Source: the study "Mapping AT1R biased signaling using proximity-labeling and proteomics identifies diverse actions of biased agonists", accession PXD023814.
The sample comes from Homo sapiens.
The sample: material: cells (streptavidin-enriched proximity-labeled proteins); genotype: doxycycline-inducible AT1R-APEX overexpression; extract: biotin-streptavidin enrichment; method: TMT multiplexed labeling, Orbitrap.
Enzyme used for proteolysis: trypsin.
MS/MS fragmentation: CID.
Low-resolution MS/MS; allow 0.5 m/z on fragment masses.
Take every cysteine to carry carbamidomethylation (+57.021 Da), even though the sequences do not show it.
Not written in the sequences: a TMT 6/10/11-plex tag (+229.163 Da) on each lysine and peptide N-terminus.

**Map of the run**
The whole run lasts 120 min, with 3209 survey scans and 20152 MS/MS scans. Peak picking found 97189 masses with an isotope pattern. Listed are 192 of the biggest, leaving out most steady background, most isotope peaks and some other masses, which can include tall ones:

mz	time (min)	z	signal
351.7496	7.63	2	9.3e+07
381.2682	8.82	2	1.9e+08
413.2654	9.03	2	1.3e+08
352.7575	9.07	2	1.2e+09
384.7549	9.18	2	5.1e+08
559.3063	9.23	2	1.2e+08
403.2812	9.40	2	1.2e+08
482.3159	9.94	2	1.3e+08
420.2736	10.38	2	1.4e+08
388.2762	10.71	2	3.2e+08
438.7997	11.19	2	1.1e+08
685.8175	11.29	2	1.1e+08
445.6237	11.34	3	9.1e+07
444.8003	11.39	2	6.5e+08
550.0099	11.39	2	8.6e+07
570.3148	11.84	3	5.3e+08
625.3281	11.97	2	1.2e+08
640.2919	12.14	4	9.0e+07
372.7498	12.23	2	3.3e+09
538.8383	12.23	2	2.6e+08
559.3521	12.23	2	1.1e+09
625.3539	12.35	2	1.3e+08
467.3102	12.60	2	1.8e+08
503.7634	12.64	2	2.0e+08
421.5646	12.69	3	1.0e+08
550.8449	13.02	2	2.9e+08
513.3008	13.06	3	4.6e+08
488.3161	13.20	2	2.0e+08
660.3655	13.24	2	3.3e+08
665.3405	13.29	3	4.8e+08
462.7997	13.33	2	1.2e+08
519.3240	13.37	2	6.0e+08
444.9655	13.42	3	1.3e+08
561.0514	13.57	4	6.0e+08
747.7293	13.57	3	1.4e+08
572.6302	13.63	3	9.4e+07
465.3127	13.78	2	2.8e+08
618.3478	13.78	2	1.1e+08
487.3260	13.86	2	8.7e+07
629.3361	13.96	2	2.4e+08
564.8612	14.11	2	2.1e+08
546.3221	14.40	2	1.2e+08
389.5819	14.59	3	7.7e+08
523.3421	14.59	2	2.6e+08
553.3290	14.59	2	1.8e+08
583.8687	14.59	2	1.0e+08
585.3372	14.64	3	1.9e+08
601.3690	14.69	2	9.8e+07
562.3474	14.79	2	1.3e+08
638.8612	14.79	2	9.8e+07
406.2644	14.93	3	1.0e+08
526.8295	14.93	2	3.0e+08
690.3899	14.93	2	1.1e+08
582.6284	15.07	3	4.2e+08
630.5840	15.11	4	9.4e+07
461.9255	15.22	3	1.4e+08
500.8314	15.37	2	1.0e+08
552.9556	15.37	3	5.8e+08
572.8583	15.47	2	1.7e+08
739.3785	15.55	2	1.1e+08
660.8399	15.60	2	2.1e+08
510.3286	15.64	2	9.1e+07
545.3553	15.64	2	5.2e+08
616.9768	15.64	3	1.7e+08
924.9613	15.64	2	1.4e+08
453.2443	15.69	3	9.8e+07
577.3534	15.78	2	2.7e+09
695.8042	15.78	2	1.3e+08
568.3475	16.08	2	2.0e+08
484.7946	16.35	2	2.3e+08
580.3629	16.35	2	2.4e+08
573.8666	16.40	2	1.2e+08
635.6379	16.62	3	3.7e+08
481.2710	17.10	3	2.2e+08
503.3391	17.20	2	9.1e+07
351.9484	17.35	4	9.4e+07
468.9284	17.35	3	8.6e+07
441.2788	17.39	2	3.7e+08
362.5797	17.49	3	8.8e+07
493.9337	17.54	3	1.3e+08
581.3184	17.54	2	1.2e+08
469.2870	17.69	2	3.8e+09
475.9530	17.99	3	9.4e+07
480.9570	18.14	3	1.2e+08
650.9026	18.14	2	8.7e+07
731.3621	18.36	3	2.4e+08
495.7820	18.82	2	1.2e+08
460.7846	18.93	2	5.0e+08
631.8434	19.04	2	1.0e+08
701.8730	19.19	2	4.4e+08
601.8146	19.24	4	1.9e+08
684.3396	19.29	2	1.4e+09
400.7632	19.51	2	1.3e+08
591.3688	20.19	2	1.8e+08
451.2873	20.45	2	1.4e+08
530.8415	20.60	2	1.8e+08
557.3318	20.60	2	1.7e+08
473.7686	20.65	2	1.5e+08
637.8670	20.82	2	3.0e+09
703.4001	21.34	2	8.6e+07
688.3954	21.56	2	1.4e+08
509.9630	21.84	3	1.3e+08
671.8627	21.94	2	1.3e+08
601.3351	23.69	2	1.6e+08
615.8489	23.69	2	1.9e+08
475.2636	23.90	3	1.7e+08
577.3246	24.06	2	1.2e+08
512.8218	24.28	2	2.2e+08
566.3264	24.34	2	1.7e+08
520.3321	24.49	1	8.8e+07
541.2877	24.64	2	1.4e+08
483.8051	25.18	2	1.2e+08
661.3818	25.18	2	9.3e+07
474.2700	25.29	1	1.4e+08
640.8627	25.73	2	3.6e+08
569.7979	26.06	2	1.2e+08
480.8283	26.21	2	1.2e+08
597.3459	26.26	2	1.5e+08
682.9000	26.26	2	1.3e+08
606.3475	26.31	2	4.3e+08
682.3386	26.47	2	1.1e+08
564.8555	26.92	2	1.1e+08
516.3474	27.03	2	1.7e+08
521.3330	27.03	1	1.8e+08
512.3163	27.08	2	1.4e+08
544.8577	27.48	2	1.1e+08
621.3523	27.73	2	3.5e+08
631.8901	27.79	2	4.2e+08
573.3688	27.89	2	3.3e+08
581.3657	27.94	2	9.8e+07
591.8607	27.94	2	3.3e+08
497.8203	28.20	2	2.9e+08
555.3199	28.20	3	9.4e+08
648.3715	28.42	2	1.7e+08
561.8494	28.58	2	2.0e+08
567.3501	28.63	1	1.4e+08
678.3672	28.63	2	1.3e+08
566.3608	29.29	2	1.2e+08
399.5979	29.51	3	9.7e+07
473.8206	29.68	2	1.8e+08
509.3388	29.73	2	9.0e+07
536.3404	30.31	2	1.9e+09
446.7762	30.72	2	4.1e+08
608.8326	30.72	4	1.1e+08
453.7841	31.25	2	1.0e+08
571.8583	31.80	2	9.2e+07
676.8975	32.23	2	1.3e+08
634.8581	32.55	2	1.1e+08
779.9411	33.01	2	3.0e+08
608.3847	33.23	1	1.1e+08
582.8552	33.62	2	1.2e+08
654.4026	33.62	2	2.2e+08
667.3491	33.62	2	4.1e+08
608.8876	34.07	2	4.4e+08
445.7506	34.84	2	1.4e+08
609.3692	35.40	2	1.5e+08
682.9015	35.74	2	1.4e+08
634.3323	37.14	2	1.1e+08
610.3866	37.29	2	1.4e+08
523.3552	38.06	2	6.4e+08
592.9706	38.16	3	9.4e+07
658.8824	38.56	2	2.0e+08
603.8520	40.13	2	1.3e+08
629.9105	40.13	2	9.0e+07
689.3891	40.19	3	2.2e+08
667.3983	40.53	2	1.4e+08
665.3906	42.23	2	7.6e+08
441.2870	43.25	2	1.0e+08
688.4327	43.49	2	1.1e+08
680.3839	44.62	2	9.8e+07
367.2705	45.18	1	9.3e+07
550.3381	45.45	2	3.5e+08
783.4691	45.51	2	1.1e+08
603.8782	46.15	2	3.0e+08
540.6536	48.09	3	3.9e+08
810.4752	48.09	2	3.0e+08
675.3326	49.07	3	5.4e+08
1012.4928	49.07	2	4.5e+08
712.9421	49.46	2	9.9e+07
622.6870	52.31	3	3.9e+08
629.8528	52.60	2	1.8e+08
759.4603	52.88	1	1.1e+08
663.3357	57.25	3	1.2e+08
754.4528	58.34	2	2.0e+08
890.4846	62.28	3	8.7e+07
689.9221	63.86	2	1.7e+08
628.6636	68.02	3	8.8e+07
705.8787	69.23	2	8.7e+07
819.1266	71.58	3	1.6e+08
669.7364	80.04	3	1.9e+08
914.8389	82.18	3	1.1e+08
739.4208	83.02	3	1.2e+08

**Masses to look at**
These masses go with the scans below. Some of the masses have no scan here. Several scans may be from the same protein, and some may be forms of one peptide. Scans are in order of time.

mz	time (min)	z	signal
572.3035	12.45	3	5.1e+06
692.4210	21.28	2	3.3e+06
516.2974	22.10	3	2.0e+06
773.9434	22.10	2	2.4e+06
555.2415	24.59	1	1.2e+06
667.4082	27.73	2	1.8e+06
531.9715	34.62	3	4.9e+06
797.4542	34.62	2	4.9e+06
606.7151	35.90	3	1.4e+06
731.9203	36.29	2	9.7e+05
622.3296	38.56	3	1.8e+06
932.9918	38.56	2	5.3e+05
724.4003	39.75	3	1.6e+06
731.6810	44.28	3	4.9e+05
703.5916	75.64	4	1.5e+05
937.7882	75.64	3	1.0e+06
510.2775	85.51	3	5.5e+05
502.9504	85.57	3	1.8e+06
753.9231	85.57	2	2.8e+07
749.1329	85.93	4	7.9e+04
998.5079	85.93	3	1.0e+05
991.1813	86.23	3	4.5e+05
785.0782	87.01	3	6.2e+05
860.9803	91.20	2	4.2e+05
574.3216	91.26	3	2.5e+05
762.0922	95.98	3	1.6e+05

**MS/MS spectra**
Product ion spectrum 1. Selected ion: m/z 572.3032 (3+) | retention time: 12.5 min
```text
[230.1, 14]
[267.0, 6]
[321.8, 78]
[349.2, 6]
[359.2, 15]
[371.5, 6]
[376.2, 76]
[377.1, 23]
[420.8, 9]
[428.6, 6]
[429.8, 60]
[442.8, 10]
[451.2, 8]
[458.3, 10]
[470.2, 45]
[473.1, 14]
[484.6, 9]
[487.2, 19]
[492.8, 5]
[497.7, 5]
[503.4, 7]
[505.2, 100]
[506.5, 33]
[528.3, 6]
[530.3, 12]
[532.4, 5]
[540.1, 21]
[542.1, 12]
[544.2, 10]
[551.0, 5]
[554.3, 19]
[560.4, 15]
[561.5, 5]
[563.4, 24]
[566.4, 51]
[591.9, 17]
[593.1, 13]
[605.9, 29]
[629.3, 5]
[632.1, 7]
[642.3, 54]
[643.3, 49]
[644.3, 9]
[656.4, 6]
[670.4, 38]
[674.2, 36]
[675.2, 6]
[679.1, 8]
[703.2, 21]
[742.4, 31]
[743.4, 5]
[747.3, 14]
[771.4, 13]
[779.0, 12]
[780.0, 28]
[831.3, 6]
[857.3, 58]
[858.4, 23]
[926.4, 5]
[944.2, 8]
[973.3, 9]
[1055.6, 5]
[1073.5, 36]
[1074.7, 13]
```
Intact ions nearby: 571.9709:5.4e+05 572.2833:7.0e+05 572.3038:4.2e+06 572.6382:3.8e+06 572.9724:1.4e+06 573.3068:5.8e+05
Best hit: EVNAVDSEHEK
Confidence in the match: secure
From: Insulin-degrading enzyme (IDE, P14735)
Peak identities: 376.2 = y1 | 505.2 = y2 | 642.3 = y3 | 321.8 = y3 2+ | 771.4 = y4 | 429.8 = y5 2+ | 973.3 = y6 | 629.3 = y9 2+ | 679.1 = y10 2+ | 359.2 = b1 | 458.3 = b2 | 742.4 = b5 | 857.3 = b6 | 473.1 = b7 2+ | 1073.5 = b8 | 605.9 = b9 2+ | 670.4 = b10 2+ | 563.4 = y8-H2O 2+ | 554.3 = b3-H2O | 926.4 = b7-H2O | 544.2 = a3 | 487.2 = y6 2+ or y2-H2O | 566.4 = prec-H2O 3+ | 377.1 = y1 iso1 | 743.4 = b5 iso1

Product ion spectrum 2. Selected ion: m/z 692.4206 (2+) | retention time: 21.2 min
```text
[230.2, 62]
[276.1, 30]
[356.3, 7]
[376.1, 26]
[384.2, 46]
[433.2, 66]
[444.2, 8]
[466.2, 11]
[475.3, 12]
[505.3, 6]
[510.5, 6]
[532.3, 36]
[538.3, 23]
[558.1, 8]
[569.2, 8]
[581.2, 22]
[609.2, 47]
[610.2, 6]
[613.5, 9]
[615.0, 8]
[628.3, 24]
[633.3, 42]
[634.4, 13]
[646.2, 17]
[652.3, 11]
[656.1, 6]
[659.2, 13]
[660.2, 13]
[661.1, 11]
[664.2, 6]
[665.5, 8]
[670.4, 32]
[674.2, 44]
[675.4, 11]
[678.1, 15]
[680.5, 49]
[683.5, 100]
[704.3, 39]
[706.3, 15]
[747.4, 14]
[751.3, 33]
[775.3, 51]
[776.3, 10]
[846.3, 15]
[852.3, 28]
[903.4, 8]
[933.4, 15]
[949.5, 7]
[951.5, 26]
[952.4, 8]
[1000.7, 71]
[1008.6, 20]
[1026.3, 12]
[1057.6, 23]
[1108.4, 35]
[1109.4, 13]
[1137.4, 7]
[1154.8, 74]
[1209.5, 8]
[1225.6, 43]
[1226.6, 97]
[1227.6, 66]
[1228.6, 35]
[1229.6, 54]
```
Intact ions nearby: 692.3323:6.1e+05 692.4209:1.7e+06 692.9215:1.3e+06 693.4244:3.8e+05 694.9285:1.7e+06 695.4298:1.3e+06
Best hit: PGPGAAATVGK
Confidence in the match: secure
From: Uncharacterized protein KIAA1671 (KIAA1671, Q9BY89)
Peak identities: 376.1 = y1 | 433.2 = y2 | 532.3 = y3 | 633.3 = y4 | 704.3 = y5 | 775.3 = y6 | 846.3 = y7 | 903.4 = y8 | 1000.7 = y9 | 1057.6 = y10 | 384.2 = b2 | 538.3 = b4 | 609.2 = b5 | 680.5 = b6 | 751.3 = b7 | 852.3 = b8 | 951.5 = b9 | 1008.6 = b10 | 933.4 = b9-H2O | 356.3 = a2 | 581.2 = a5 | 683.5 = prec-H2O 2+ | 610.2 = b5 iso1 | 634.4 = y4 iso1 | 776.3 = y6 iso1 | 952.4 = b9 iso1

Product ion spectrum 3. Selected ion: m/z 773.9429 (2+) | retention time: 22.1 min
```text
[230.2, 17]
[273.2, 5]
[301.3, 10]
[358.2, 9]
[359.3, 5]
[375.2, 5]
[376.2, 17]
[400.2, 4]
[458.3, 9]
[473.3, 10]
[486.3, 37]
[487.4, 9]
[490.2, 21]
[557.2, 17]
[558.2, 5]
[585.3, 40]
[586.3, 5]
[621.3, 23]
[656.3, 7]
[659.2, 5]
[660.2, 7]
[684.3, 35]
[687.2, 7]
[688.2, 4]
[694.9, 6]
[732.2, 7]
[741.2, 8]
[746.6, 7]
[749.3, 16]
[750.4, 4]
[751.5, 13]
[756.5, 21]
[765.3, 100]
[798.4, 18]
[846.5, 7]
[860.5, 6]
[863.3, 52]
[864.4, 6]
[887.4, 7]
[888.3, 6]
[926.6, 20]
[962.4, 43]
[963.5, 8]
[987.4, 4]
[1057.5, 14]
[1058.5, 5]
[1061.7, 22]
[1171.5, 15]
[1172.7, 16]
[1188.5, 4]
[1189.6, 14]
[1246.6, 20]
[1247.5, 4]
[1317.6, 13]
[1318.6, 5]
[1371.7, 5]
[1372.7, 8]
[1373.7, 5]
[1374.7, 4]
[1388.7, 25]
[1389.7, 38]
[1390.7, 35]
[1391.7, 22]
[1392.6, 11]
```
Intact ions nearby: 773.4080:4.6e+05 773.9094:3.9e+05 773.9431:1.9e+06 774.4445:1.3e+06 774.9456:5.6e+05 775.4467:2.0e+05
Best hit: AGQVVNQMNK
Confidence in the match: secure
From: BMP-2-inducible protein kinase (BMP2K, Q9NSY1)
Peak identities: 376.2 = y1 | 490.2 = y2 | 621.3 = y3 | 749.3 = y4 | 863.3 = y5 | 962.4 = y6 | 1061.7 = y7 | 1189.6 = y8 | 1246.6 = y9 | 301.3 = b1 | 486.3 = b3 | 585.3 = b4 | 684.3 = b5 | 798.4 = b6 | 1057.5 = b8 | 1171.5 = b9 | 846.5 = y5-NH3 | 273.2 = a1 | 458.3 = a3 | 557.2 = a4 | 656.3 = a5 | 358.2 = b2 or y1-H2O | 487.4 = b3 iso1 | 586.3 = b4 iso1 | 750.4 = y4 iso1 | 864.4 = y5 iso1 | 963.5 = y6 iso1 | 1058.5 = b8 iso1 | 1247.5 = y9 iso1

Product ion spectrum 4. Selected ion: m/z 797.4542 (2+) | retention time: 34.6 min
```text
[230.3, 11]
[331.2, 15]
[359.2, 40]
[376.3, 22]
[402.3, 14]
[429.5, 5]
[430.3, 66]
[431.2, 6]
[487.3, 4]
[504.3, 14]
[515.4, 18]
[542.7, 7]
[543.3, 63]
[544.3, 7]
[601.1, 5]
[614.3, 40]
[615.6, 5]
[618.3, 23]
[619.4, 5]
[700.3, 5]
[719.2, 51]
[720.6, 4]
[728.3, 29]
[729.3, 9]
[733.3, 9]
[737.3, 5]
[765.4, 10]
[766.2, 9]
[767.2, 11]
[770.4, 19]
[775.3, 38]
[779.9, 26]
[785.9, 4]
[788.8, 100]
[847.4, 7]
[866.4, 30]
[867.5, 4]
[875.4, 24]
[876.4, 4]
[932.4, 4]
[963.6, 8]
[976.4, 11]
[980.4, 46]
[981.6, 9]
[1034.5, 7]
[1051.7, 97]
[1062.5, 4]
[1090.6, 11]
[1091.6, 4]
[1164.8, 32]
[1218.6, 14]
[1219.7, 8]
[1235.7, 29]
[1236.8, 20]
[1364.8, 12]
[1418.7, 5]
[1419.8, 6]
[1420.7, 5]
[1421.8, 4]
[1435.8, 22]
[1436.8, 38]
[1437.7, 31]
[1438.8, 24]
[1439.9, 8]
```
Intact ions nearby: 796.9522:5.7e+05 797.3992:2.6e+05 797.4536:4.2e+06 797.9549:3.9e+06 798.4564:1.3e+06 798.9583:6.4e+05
Best hit: EAIANFTNQK
Confidence in the match: secure
From: BMP-2-inducible protein kinase (BMP2K, Q9NSY1)
Peak identities: 376.3 = y1 | 504.3 = y2 | 618.3 = y3 | 719.2 = y4 | 866.4 = y5 | 980.4 = y6 | 1051.7 = y7 | 1164.8 = y8 | 1235.7 = y9 | 359.2 = b1 | 430.3 = b2 | 543.3 = b3 | 614.3 = b4 | 728.3 = b5 | 875.4 = b6 | 976.4 = b7 | 1090.6 = b8 | 1218.6 = b9 | 487.3 = y2-NH3 | 963.6 = y6-NH3 | 1034.5 = y7-NH3 | 331.2 = a1 | 402.3 = a2 | 515.4 = a3 | 700.3 = a5 | 847.4 = a6 | 1062.5 = a8 | 788.8 = prec-H2O 2+ | 431.2 = b2 iso1 | 544.3 = b3 iso1 | 619.4 = y3 iso1 | 729.3 = b5 iso1 | 867.5 = y5 iso1 | 876.4 = b6 iso1 | 981.6 = y6 iso1 | 1091.6 = b8 iso1 | 1219.7 = b9 iso1 | 1236.8 = y9 iso1

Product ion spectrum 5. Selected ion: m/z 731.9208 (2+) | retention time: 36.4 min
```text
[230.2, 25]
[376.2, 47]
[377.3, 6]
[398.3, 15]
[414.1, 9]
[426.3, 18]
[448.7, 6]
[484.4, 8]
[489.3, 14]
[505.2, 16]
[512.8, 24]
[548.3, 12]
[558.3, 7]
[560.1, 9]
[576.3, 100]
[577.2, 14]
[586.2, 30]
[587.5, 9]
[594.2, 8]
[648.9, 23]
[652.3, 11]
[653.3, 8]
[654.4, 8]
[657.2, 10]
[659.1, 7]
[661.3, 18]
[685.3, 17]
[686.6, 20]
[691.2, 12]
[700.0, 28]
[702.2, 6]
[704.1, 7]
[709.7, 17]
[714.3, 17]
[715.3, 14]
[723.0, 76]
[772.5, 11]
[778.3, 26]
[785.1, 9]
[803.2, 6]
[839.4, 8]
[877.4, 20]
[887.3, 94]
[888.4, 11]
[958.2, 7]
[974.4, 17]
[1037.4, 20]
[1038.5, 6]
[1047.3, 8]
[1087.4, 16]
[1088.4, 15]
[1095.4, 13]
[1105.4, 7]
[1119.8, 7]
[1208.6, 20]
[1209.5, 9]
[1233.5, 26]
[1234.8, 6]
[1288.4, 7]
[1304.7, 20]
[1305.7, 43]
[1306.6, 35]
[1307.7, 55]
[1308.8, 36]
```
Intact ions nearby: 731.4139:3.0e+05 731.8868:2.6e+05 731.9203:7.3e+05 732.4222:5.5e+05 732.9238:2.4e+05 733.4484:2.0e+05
Best hit: PVCVSDSLK
Confidence in the match: secure
From: 1-phosphatidylinositol 4,5-bisphosphate phosphodiesterase beta-1 (PLCB1, Q9NQ66)
Peak identities: 376.2 = y1 | 489.3 = y2 | 576.3 = y3 | 691.2 = y4 | 778.3 = y5 | 877.4 = y6 | 1037.4 = y7 | 426.3 = b2 | 586.2 = b3 | 685.3 = b4 | 887.3 = b6 | 974.4 = b7 | 1087.4 = b8 | 398.3 = a2 | 723.0 = prec-H2O 2+ | 377.3 = y1 iso1 | 577.2 = y3 iso1 | 888.4 = b6 iso1 | 1038.5 = y7 iso1

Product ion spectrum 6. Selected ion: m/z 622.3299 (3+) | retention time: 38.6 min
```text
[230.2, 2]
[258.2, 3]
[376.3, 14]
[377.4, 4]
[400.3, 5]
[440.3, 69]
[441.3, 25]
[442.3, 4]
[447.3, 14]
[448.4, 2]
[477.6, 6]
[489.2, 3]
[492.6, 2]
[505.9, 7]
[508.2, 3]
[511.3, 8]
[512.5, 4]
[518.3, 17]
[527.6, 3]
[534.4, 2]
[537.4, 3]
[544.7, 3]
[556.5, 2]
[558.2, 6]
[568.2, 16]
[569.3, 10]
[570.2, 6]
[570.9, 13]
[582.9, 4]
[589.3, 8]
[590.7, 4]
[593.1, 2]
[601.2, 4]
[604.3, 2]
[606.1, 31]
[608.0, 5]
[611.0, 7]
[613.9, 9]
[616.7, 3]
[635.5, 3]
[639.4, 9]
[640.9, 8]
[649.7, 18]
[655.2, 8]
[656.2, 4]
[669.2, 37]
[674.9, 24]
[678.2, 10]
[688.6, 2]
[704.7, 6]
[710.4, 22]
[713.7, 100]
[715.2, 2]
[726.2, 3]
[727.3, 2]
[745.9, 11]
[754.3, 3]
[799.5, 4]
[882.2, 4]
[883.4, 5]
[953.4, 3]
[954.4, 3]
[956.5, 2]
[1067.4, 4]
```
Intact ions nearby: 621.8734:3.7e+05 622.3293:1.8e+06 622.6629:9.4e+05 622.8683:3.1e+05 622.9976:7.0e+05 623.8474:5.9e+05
Best hit: TYFLQAGEASGAPPAR
Confidence in the match: secure
From: Uncharacterized protein KIAA1671 (KIAA1671, Q9BY89)
Peak identities: 440.3 = y4 | 511.3 = y5 | 568.2 = y6 | 655.2 = y7 | 726.2 = y8 | 754.3 = b4 | 953.4 = b6 | 606.1 = b9 2+ | 649.7 = b10 2+ | 713.7 = b12 2+ | 669.2 = b11-H2O 2+ | 441.3 = y4 iso1 | 656.2 = y7 iso1

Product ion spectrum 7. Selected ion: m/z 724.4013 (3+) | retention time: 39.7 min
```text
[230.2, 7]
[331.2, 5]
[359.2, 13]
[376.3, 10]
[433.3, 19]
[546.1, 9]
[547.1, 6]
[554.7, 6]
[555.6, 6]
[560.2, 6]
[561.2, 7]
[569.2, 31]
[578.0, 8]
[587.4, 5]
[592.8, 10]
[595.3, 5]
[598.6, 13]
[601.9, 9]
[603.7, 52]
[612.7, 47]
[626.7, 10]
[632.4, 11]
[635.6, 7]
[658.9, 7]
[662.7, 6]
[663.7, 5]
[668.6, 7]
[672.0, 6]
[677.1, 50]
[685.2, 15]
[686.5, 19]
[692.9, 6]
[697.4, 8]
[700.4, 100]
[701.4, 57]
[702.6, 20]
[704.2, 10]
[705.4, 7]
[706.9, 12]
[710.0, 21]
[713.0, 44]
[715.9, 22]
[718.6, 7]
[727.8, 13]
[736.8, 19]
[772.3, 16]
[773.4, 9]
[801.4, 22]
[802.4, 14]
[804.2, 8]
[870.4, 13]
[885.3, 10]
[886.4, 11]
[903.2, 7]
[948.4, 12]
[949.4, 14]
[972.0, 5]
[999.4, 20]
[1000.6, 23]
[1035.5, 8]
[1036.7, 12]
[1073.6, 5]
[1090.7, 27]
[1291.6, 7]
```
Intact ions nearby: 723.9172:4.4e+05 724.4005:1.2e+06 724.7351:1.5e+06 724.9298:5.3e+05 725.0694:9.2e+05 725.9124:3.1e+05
Best hit: PASSAEINHSFTPGLGK
Confidence in the match: secure
From: Uncharacterized protein KIAA1671 (KIAA1671, Q9BY89)
Peak identities: 376.3 = y1 | 433.3 = y2 | 546.1 = y3 | 700.4 = y5 | 801.4 = y6 | 948.4 = y7 | 1035.5 = y8 | 772.3 = b6 | 885.3 = b7 | 999.4 = b8 | 569.2 = b9 2+ | 612.7 = b10 2+ | 736.8 = b12 2+ | 870.4 = b15 2+ | 359.2 = y1-NH3 | 804.2 = b14-H2O 2+ | 677.1 = b11-H2O 2+ or b11-NH3 2+ | 727.8 = b12-NH3 2+ or b12-H2O 2+ | 718.6 = prec-H2O 3+ | 701.4 = y5 iso1 | 773.4 = b6 iso1 | 802.4 = y6 iso1

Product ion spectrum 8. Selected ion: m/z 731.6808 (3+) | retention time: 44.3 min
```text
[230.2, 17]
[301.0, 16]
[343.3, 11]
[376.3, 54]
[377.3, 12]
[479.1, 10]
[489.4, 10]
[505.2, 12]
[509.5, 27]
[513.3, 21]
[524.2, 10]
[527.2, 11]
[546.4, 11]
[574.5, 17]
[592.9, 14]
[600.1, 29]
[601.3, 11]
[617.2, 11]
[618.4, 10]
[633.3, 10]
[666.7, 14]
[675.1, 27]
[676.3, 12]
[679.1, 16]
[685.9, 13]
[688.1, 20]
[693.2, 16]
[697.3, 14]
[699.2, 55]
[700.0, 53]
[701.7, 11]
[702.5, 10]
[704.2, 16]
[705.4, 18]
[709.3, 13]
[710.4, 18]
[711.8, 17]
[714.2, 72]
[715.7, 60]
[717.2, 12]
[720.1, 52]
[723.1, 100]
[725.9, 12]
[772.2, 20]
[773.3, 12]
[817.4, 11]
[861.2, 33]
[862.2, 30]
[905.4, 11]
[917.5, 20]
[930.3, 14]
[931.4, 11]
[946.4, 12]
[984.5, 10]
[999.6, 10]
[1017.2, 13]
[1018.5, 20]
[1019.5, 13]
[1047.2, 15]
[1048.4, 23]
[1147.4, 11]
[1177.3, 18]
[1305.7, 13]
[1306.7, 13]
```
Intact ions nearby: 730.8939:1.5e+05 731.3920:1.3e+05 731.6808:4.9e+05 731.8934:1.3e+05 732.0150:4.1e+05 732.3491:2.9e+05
Best hit: MGPCWWESGTGDSHK
Confidence in the match: secure
From: Uncharacterized protein KIAA1671 (KIAA1671, Q9BY89)
Peak identities: 376.3 = y1 | 513.3 = y2 | 600.1 = y3 | 772.2 = y5 | 930.3 = y7 | 1017.2 = y8 | 509.5 = y8 2+ | 666.7 = y10 2+ | 675.1 = b4 | 861.2 = b5 | 1047.2 = b6 | 697.3 = y4-H2O | 725.9 = prec-H2O 3+ | 377.3 = y1 iso1 | 601.3 = y3 iso1 | 676.3 = b4 iso1 | 773.3 = y5 iso1

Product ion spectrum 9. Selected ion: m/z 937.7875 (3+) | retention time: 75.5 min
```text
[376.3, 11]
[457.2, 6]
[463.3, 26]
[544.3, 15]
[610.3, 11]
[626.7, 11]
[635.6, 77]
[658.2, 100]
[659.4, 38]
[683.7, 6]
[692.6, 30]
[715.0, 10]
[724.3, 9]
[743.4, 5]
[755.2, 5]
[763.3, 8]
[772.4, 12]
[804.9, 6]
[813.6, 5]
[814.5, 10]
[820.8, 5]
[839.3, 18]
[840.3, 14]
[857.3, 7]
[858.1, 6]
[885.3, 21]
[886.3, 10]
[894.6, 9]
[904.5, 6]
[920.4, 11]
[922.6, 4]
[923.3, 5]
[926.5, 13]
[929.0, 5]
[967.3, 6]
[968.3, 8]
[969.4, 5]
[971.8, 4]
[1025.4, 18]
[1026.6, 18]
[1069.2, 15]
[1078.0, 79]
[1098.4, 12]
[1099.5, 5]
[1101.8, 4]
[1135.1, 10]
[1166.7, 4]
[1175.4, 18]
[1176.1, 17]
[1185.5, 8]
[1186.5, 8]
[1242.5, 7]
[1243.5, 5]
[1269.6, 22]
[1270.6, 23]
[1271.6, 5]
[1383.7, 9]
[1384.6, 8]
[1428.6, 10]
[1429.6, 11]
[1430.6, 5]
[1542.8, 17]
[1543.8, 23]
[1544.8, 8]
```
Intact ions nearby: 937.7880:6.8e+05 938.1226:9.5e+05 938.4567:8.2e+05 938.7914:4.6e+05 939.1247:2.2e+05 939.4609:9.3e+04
Best hit: NISNPPDMSGWNPFGEDNFSK
Confidence in the match: secure
From: BMP-2-inducible protein kinase (BMP2K, Q9NSY1)
Peak identities: 376.3 = y1 | 463.3 = y2 | 610.3 = y3 | 724.3 = y4 | 839.3 = y5 | 968.3 = y6 | 1025.4 = y7 | 1269.6 = y9 | 635.6 = y9 2+ | 1383.7 = y10 | 692.6 = y10 2+ | 857.3 = y13 2+ | 457.2 = b2 | 544.3 = b3 | 658.2 = b4 | 755.2 = b5 | 967.3 = b7 | 1098.4 = b8 | 1185.5 = b9 | 1242.5 = b10 | 1428.6 = b11 | 715.0 = b11 2+ | 1542.8 = b12 | 772.4 = b12 2+ | 922.6 = b15 2+ | 1101.8 = b18 2+ | 1175.4 = b19 2+ | 804.9 = y12-H2O 2+ | 659.4 = b4 iso1 | 969.4 = y6 iso1 | 1099.5 = b8 iso1 | 1243.5 = b10 iso1 | 1384.6 = y10 iso1 | 1429.6 = b11 iso1

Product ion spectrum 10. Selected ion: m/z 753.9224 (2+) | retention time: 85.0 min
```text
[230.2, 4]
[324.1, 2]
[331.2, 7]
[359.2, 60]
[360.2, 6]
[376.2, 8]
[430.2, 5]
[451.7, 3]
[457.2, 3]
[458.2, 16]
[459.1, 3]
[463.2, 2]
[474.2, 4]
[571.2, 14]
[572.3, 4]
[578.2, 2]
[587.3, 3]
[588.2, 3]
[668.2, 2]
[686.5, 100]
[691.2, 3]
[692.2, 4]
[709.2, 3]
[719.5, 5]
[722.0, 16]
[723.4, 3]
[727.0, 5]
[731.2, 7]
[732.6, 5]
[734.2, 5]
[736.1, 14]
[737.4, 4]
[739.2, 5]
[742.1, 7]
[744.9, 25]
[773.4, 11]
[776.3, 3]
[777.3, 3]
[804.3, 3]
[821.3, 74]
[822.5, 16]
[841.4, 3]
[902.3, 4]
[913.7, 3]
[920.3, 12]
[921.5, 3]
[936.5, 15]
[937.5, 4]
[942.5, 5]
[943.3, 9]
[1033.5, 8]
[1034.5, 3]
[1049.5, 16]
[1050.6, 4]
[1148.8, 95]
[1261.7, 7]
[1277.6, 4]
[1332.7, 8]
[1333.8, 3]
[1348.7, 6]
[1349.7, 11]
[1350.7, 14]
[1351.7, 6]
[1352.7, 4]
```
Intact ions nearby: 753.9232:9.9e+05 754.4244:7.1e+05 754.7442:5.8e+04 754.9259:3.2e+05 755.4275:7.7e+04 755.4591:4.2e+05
Best hit: EVLDSFLDLAR
Confidence in the match: secure
From: Neutral amino acid transporter B(0) (SLC1A5, Q15758)
Peak identities: 474.2 = y4 | 587.3 = y5 | 821.3 = y7 | 936.5 = y8 | 1049.5 = y9 | 1148.8 = y10 | 458.2 = b2 | 571.2 = b3 | 686.5 = b4 | 773.4 = b5 | 920.3 = b6 | 1033.5 = b7 | 1261.7 = b9 | 1332.7 = b10 | 457.2 = y4-NH3 | 331.2 = a1 | 430.2 = a2 | 359.2 = y3 or b1 | 744.9 = prec-H2O 2+ | 459.1 = b2 iso1 | 572.3 = b3 iso1 | 822.5 = y7 iso1 | 921.5 = b6 iso1 | 937.5 = y8 iso1 | 1034.5 = b7 iso1 | 1050.6 = y9 iso1 | 1333.8 = b10 iso1

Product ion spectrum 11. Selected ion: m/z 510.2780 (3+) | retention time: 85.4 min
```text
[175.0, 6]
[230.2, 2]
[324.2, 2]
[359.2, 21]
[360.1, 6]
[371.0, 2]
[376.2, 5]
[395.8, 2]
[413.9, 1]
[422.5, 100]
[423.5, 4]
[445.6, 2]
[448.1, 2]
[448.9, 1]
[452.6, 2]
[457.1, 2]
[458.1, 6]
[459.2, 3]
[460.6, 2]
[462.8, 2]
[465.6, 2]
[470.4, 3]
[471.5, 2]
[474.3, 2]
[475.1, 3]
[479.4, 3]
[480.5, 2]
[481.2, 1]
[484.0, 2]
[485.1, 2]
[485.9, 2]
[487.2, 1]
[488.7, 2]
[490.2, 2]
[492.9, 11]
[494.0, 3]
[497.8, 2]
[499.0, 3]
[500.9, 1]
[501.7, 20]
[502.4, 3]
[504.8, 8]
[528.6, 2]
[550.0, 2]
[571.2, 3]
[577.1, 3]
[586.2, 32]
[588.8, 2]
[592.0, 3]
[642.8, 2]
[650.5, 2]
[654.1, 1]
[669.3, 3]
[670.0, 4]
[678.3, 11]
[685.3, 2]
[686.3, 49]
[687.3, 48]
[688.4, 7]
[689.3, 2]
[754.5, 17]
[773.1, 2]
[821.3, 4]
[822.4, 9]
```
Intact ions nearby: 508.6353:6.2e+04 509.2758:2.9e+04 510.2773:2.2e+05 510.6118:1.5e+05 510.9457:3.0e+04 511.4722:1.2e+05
Compared with scan 10, this peptide measures about 21.98 Da heavier. The peaks in common include that scan's b2, b3 and b4.
Best hit: EVLDSFLDLAR with a sodium ion in place of a proton (+21.982 Da); the site is not settled
Confidence in the match: favoured
From: Neutral amino acid transporter B(0) (SLC1A5, Q15758), if the peptide is right
Peak identities: 175.0 = y1 | 422.5 = y7 2+ | 458.1 = b2 | 571.2 = b3 | 686.3 = b4 | 678.3 = b10 2+ | 359.2 = y3 or b1 | 586.2 = y10 2+ or b8 2+

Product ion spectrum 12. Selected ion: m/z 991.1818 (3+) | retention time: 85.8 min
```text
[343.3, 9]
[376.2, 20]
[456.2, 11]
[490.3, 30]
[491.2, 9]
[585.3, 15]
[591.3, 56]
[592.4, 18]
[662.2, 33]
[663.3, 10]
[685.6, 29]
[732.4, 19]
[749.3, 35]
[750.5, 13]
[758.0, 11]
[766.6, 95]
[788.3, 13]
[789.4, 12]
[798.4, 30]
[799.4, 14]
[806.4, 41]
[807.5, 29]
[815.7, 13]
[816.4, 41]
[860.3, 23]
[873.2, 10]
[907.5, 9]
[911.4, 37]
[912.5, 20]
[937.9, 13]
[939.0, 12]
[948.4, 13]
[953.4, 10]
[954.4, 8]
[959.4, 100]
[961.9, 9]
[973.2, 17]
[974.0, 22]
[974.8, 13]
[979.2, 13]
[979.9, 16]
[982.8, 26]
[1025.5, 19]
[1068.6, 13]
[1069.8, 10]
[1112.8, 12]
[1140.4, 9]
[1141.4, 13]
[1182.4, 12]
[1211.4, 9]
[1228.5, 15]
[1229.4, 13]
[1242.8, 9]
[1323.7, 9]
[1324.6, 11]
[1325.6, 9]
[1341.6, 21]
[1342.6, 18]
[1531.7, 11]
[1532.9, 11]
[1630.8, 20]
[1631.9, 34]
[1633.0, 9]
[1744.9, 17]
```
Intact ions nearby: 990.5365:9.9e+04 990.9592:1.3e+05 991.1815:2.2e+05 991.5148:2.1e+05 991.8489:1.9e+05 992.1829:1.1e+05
Best hit: VENILLNDGGNYVLCDFGSATNK
Confidence in the match: secure
From: BMP-2-inducible protein kinase (BMP2K, Q9NSY1)
Peak identities: 376.2 = y1 | 490.3 = y2 | 591.3 = y3 | 662.2 = y4 | 749.3 = y5 | 806.4 = y6 | 953.4 = y7 | 1228.5 = y9 | 1341.6 = y10 | 974.0 = y16 2+ | 343.3 = b4 2+ | 798.4 = b5 | 911.4 = b6 | 1025.5 = b7 | 1531.7 = b12 | 766.6 = b12 2+ | 1630.8 = b13 | 732.4 = y5-NH3 | 1324.6 = y10-NH3 | 907.5 = y15-H2O 2+ | 491.2 = y2 iso1 | 592.4 = y3 iso1 | 663.3 = y4 iso1 | 750.5 = y5 iso1 | 799.4 = b5 iso1 | 912.5 = b6 iso1 | 1229.4 = y9 iso1 | 1325.6 = y10-NH3 iso1 | 1342.6 = y10 iso1 | 1532.9 = b12 iso1

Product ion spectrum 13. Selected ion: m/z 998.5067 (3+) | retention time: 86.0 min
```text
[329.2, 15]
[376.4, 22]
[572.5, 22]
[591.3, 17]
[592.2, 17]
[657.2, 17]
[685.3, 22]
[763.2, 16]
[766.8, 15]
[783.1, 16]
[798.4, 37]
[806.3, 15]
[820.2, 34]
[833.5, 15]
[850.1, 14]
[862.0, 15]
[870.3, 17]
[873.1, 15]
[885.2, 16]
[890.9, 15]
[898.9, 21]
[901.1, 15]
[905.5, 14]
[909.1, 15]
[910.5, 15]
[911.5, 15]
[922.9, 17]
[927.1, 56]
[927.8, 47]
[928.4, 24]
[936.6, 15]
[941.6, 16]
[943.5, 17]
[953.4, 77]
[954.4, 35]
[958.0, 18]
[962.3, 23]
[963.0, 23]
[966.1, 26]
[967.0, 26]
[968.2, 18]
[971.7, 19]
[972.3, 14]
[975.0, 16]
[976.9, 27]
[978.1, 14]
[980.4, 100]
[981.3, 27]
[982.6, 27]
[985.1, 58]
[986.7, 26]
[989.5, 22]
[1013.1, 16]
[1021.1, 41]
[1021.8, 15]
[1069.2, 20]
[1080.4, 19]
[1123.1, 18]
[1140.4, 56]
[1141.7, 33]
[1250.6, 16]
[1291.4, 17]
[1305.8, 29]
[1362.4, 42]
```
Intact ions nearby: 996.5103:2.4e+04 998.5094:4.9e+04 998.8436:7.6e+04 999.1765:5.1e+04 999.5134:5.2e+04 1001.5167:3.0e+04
Compared with scan 12, this peptide measures about 21.97 Da heavier. Shared peaks include scan 12's b5, y1, y3, y6 and y7. Moved by the same mass, divided by the ion's charge: scan 12's y9 to 1250.6, y16 2+ to 985.1.
Best hit: VENILLNDGGNYVLCDFGSATNK and a sodium ion in place of a proton (+21.982 Da), position not fixed by the fragments
Confidence in the match: probable
From: BMP-2-inducible protein kinase (BMP2K, Q9NSY1)
Peak identities: 376.4 = y1 | 591.3 = y3 | 806.3 = y6 | 953.4 = y7 | 1250.6 = y9 | 870.3 = y13 2+ | 898.9 = y14 2+ | 927.1 = y15 2+ | 985.1 = y16 2+ | 329.2 = b1 | 685.3 = b4 | 798.4 = b5 | 1140.4 = b8 | 1021.1 = b16 2+ | 1123.1 = b18 2+ | 943.5 = b15-H2O 2+ | 954.4 = y7 iso1

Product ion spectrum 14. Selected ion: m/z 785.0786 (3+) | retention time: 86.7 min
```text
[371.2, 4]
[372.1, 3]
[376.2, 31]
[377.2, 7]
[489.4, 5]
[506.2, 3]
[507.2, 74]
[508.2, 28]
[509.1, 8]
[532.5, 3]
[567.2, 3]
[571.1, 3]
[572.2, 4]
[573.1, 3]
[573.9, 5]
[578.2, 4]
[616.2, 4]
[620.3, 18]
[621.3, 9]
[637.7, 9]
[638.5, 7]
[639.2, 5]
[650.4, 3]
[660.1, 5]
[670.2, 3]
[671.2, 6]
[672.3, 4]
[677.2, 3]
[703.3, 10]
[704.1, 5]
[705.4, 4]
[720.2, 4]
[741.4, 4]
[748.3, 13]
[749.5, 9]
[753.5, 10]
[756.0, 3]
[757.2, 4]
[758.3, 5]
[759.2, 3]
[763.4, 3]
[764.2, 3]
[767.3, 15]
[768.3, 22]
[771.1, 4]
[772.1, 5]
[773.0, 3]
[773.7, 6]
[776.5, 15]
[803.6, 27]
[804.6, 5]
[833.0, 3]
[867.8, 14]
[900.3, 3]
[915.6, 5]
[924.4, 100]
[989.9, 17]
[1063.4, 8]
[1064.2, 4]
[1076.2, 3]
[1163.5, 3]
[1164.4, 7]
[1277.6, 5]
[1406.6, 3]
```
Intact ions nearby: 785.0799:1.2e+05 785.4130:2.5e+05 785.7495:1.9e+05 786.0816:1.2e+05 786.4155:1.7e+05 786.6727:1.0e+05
Best hit: PGTMSPESFLEEAQIMK
Confidence in the match: probable
From: Tyrosine-protein kinase Fyn (FYN, P06241)
Peak identities: 376.2 = y1 | 507.2 = y2 | 620.3 = y3 | 748.3 = y4 | 616.2 = b4 | 703.3 = b5 | 1163.5 = b9 | 803.6 = b13 2+ | 867.8 = b14 2+ | 924.4 = b15 2+ | 989.9 = b16 2+ | 1406.6 = y10-H2O | 768.3 = b12 2+ or y11-H2O 2+ | 377.2 = y1 iso1 | 508.2 = y2 iso1 | 621.3 = y3 iso1 | 704.1 = b5 iso1

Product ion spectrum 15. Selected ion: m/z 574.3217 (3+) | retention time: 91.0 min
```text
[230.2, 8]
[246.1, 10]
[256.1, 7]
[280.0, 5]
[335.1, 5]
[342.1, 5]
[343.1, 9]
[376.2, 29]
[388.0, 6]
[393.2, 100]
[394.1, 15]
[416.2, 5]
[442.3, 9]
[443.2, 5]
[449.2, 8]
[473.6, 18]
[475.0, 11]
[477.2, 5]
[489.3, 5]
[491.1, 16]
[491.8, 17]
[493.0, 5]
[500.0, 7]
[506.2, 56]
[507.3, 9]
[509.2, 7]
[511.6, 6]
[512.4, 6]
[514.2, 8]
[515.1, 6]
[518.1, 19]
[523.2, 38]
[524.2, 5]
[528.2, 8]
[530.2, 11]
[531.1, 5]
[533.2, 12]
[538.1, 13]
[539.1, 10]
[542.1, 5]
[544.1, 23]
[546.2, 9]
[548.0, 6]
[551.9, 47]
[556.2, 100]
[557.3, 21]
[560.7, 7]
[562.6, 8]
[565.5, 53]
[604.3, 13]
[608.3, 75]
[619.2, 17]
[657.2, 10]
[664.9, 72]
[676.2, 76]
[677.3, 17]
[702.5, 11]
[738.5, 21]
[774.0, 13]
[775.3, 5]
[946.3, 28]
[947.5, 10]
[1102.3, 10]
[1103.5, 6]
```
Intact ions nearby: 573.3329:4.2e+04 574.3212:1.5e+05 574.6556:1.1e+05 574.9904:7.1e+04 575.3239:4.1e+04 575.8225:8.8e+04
Best hit: IVEMEDVGLLFAR
Confidence in the match: secure
From: Neutral amino acid transporter B(0) (SLC1A5, Q15758)
Peak identities: 246.1 = y2 | 393.2 = y3 | 506.2 = y4 | 619.2 = y5 | 676.2 = y6 | 388.0 = y7 2+ | 343.1 = b1 | 442.3 = b2 | 946.3 = b6 | 473.6 = b6 2+ | 523.2 = b7 2+ | 1102.3 = b8 | 551.9 = b8 2+ | 608.3 = b9 2+ | 664.9 = b10 2+ | 738.5 = b11 2+ | 774.0 = b12 2+ | 514.2 = b7-H2O 2+ | 394.1 = y3 iso1 | 507.3 = y4 iso1 | 677.3 = y6 iso1 | 947.5 = b6 iso1 | 1103.5 = b8 iso1

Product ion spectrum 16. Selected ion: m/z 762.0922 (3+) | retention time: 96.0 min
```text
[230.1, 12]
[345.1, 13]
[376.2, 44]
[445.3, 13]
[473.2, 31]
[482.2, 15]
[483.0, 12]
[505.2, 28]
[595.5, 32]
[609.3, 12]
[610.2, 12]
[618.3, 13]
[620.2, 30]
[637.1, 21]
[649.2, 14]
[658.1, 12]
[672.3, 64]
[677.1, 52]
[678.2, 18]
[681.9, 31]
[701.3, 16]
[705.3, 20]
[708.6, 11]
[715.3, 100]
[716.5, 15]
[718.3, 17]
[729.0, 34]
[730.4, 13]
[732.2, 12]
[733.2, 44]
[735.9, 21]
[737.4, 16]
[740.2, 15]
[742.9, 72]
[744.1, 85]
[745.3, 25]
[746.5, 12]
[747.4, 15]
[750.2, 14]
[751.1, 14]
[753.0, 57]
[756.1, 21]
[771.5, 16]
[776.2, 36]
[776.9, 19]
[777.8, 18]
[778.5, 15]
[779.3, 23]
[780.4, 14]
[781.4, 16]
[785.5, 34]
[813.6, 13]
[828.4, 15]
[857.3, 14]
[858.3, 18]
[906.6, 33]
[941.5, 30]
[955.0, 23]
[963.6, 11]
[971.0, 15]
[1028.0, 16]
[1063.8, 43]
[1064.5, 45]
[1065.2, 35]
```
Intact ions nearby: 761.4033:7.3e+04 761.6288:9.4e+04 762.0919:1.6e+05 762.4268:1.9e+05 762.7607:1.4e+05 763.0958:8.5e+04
Best hit: NEFIPTNFEILPLEK, carrying a sodium ion in place of a proton (+21.982 Da) at an undetermined site
Confidence in the match: probable
From: Insulin-degrading enzyme (IDE, P14735)
Peak identities: 376.2 = y1 | 505.2 = y2 | 618.3 = y3 | 715.3 = y4 | 828.4 = y5 | 941.5 = y6 | 677.1 = y9 2+ | 906.6 = y13 2+ | 971.0 = y14 2+ | 473.2 = b2 | 733.2 = b4 | 672.3 = b9 2+ | 729.0 = b10 2+ | 785.5 = b11 2+ | 955.0 = b14 2+ | 705.3 = a4 | 620.2 = b3 or y8 2+ | 776.2 = y11 2+ or b11-H2O 2+ | 756.1 = prec-H2O 3+

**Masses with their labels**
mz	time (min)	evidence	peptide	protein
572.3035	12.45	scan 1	EVNAVDSEHEK	IDE
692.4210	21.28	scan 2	PGPGAAATVGK	KIAA1671
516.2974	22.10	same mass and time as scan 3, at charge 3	AGQVVNQMNK	BMP2K
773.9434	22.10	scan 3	AGQVVNQMNK	BMP2K
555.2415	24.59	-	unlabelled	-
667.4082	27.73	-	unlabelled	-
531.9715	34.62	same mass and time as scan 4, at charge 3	EAIANFTNQK	BMP2K
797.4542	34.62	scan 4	EAIANFTNQK	BMP2K
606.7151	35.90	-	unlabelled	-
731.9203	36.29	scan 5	PVCVSDSLK	PLCB1
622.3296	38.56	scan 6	TYFLQAGEASGAPPAR	KIAA1671
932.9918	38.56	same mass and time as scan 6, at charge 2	TYFLQAGEASGAPPAR	KIAA1671
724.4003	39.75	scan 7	PASSAEINHSFTPGLGK	KIAA1671
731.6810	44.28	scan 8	MGPCWWESGTGDSHK	KIAA1671
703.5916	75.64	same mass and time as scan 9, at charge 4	NISNPPDMSGWNPFGEDNFSK	BMP2K
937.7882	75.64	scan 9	NISNPPDMSGWNPFGEDNFSK	BMP2K
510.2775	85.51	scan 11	EVLDSFLDLAR and a sodium ion in place of a proton (+21.982 Da), position not fixed by the fragments (uncertain)	SLC1A5, if the peptide is right
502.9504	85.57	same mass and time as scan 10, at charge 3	EVLDSFLDLAR	SLC1A5
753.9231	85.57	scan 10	EVLDSFLDLAR	SLC1A5
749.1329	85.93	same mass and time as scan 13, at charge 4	VENILLNDGGNYVLCDFGSATNK, carrying a sodium ion in place of a proton (+21.982 Da) at an undetermined site	BMP2K
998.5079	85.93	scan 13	VENILLNDGGNYVLCDFGSATNK with a sodium ion in place of a proton (+21.982 Da) (unlocalised)	BMP2K
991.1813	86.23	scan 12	VENILLNDGGNYVLCDFGSATNK	BMP2K
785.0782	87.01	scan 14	PGTMSPESFLEEAQIMK	FYN
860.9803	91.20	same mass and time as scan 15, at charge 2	IVEMEDVGLLFAR	SLC1A5
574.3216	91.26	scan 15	IVEMEDVGLLFAR	SLC1A5
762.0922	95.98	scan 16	NEFIPTNFEILPLEK, carrying a sodium ion in place of a proton (+21.982 Da) at an undetermined site	IDE

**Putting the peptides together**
- Scans 1 and 16: 2 peptides of Insulin-degrading enzyme (IDE, P14735). These scans cover residues 182-192 and 528-542 of its 1019 residues.
- Scans 2, 6, 7 and 8: 4 peptides of Uncharacterized protein KIAA1671 (KIAA1671, Q9BY89). These scans cover residues 31-46, 256-266, 1262-1278 and 1451-1465 of its 1806 residues.
- Scans 3, 4, 9, 12 and 13: 4 peptides of BMP-2-inducible protein kinase (BMP2K, Q9NSY1). These scans cover residues 135-144, 183-205 and 604-634 of its 1161 residues.
- Scans 10 and 15: 2 peptides of Neutral amino acid transporter B(0) (SLC1A5, Q15758). These scans cover residues 179-189 and 289-301 of its 541 residues. Scan 11 may belong here too.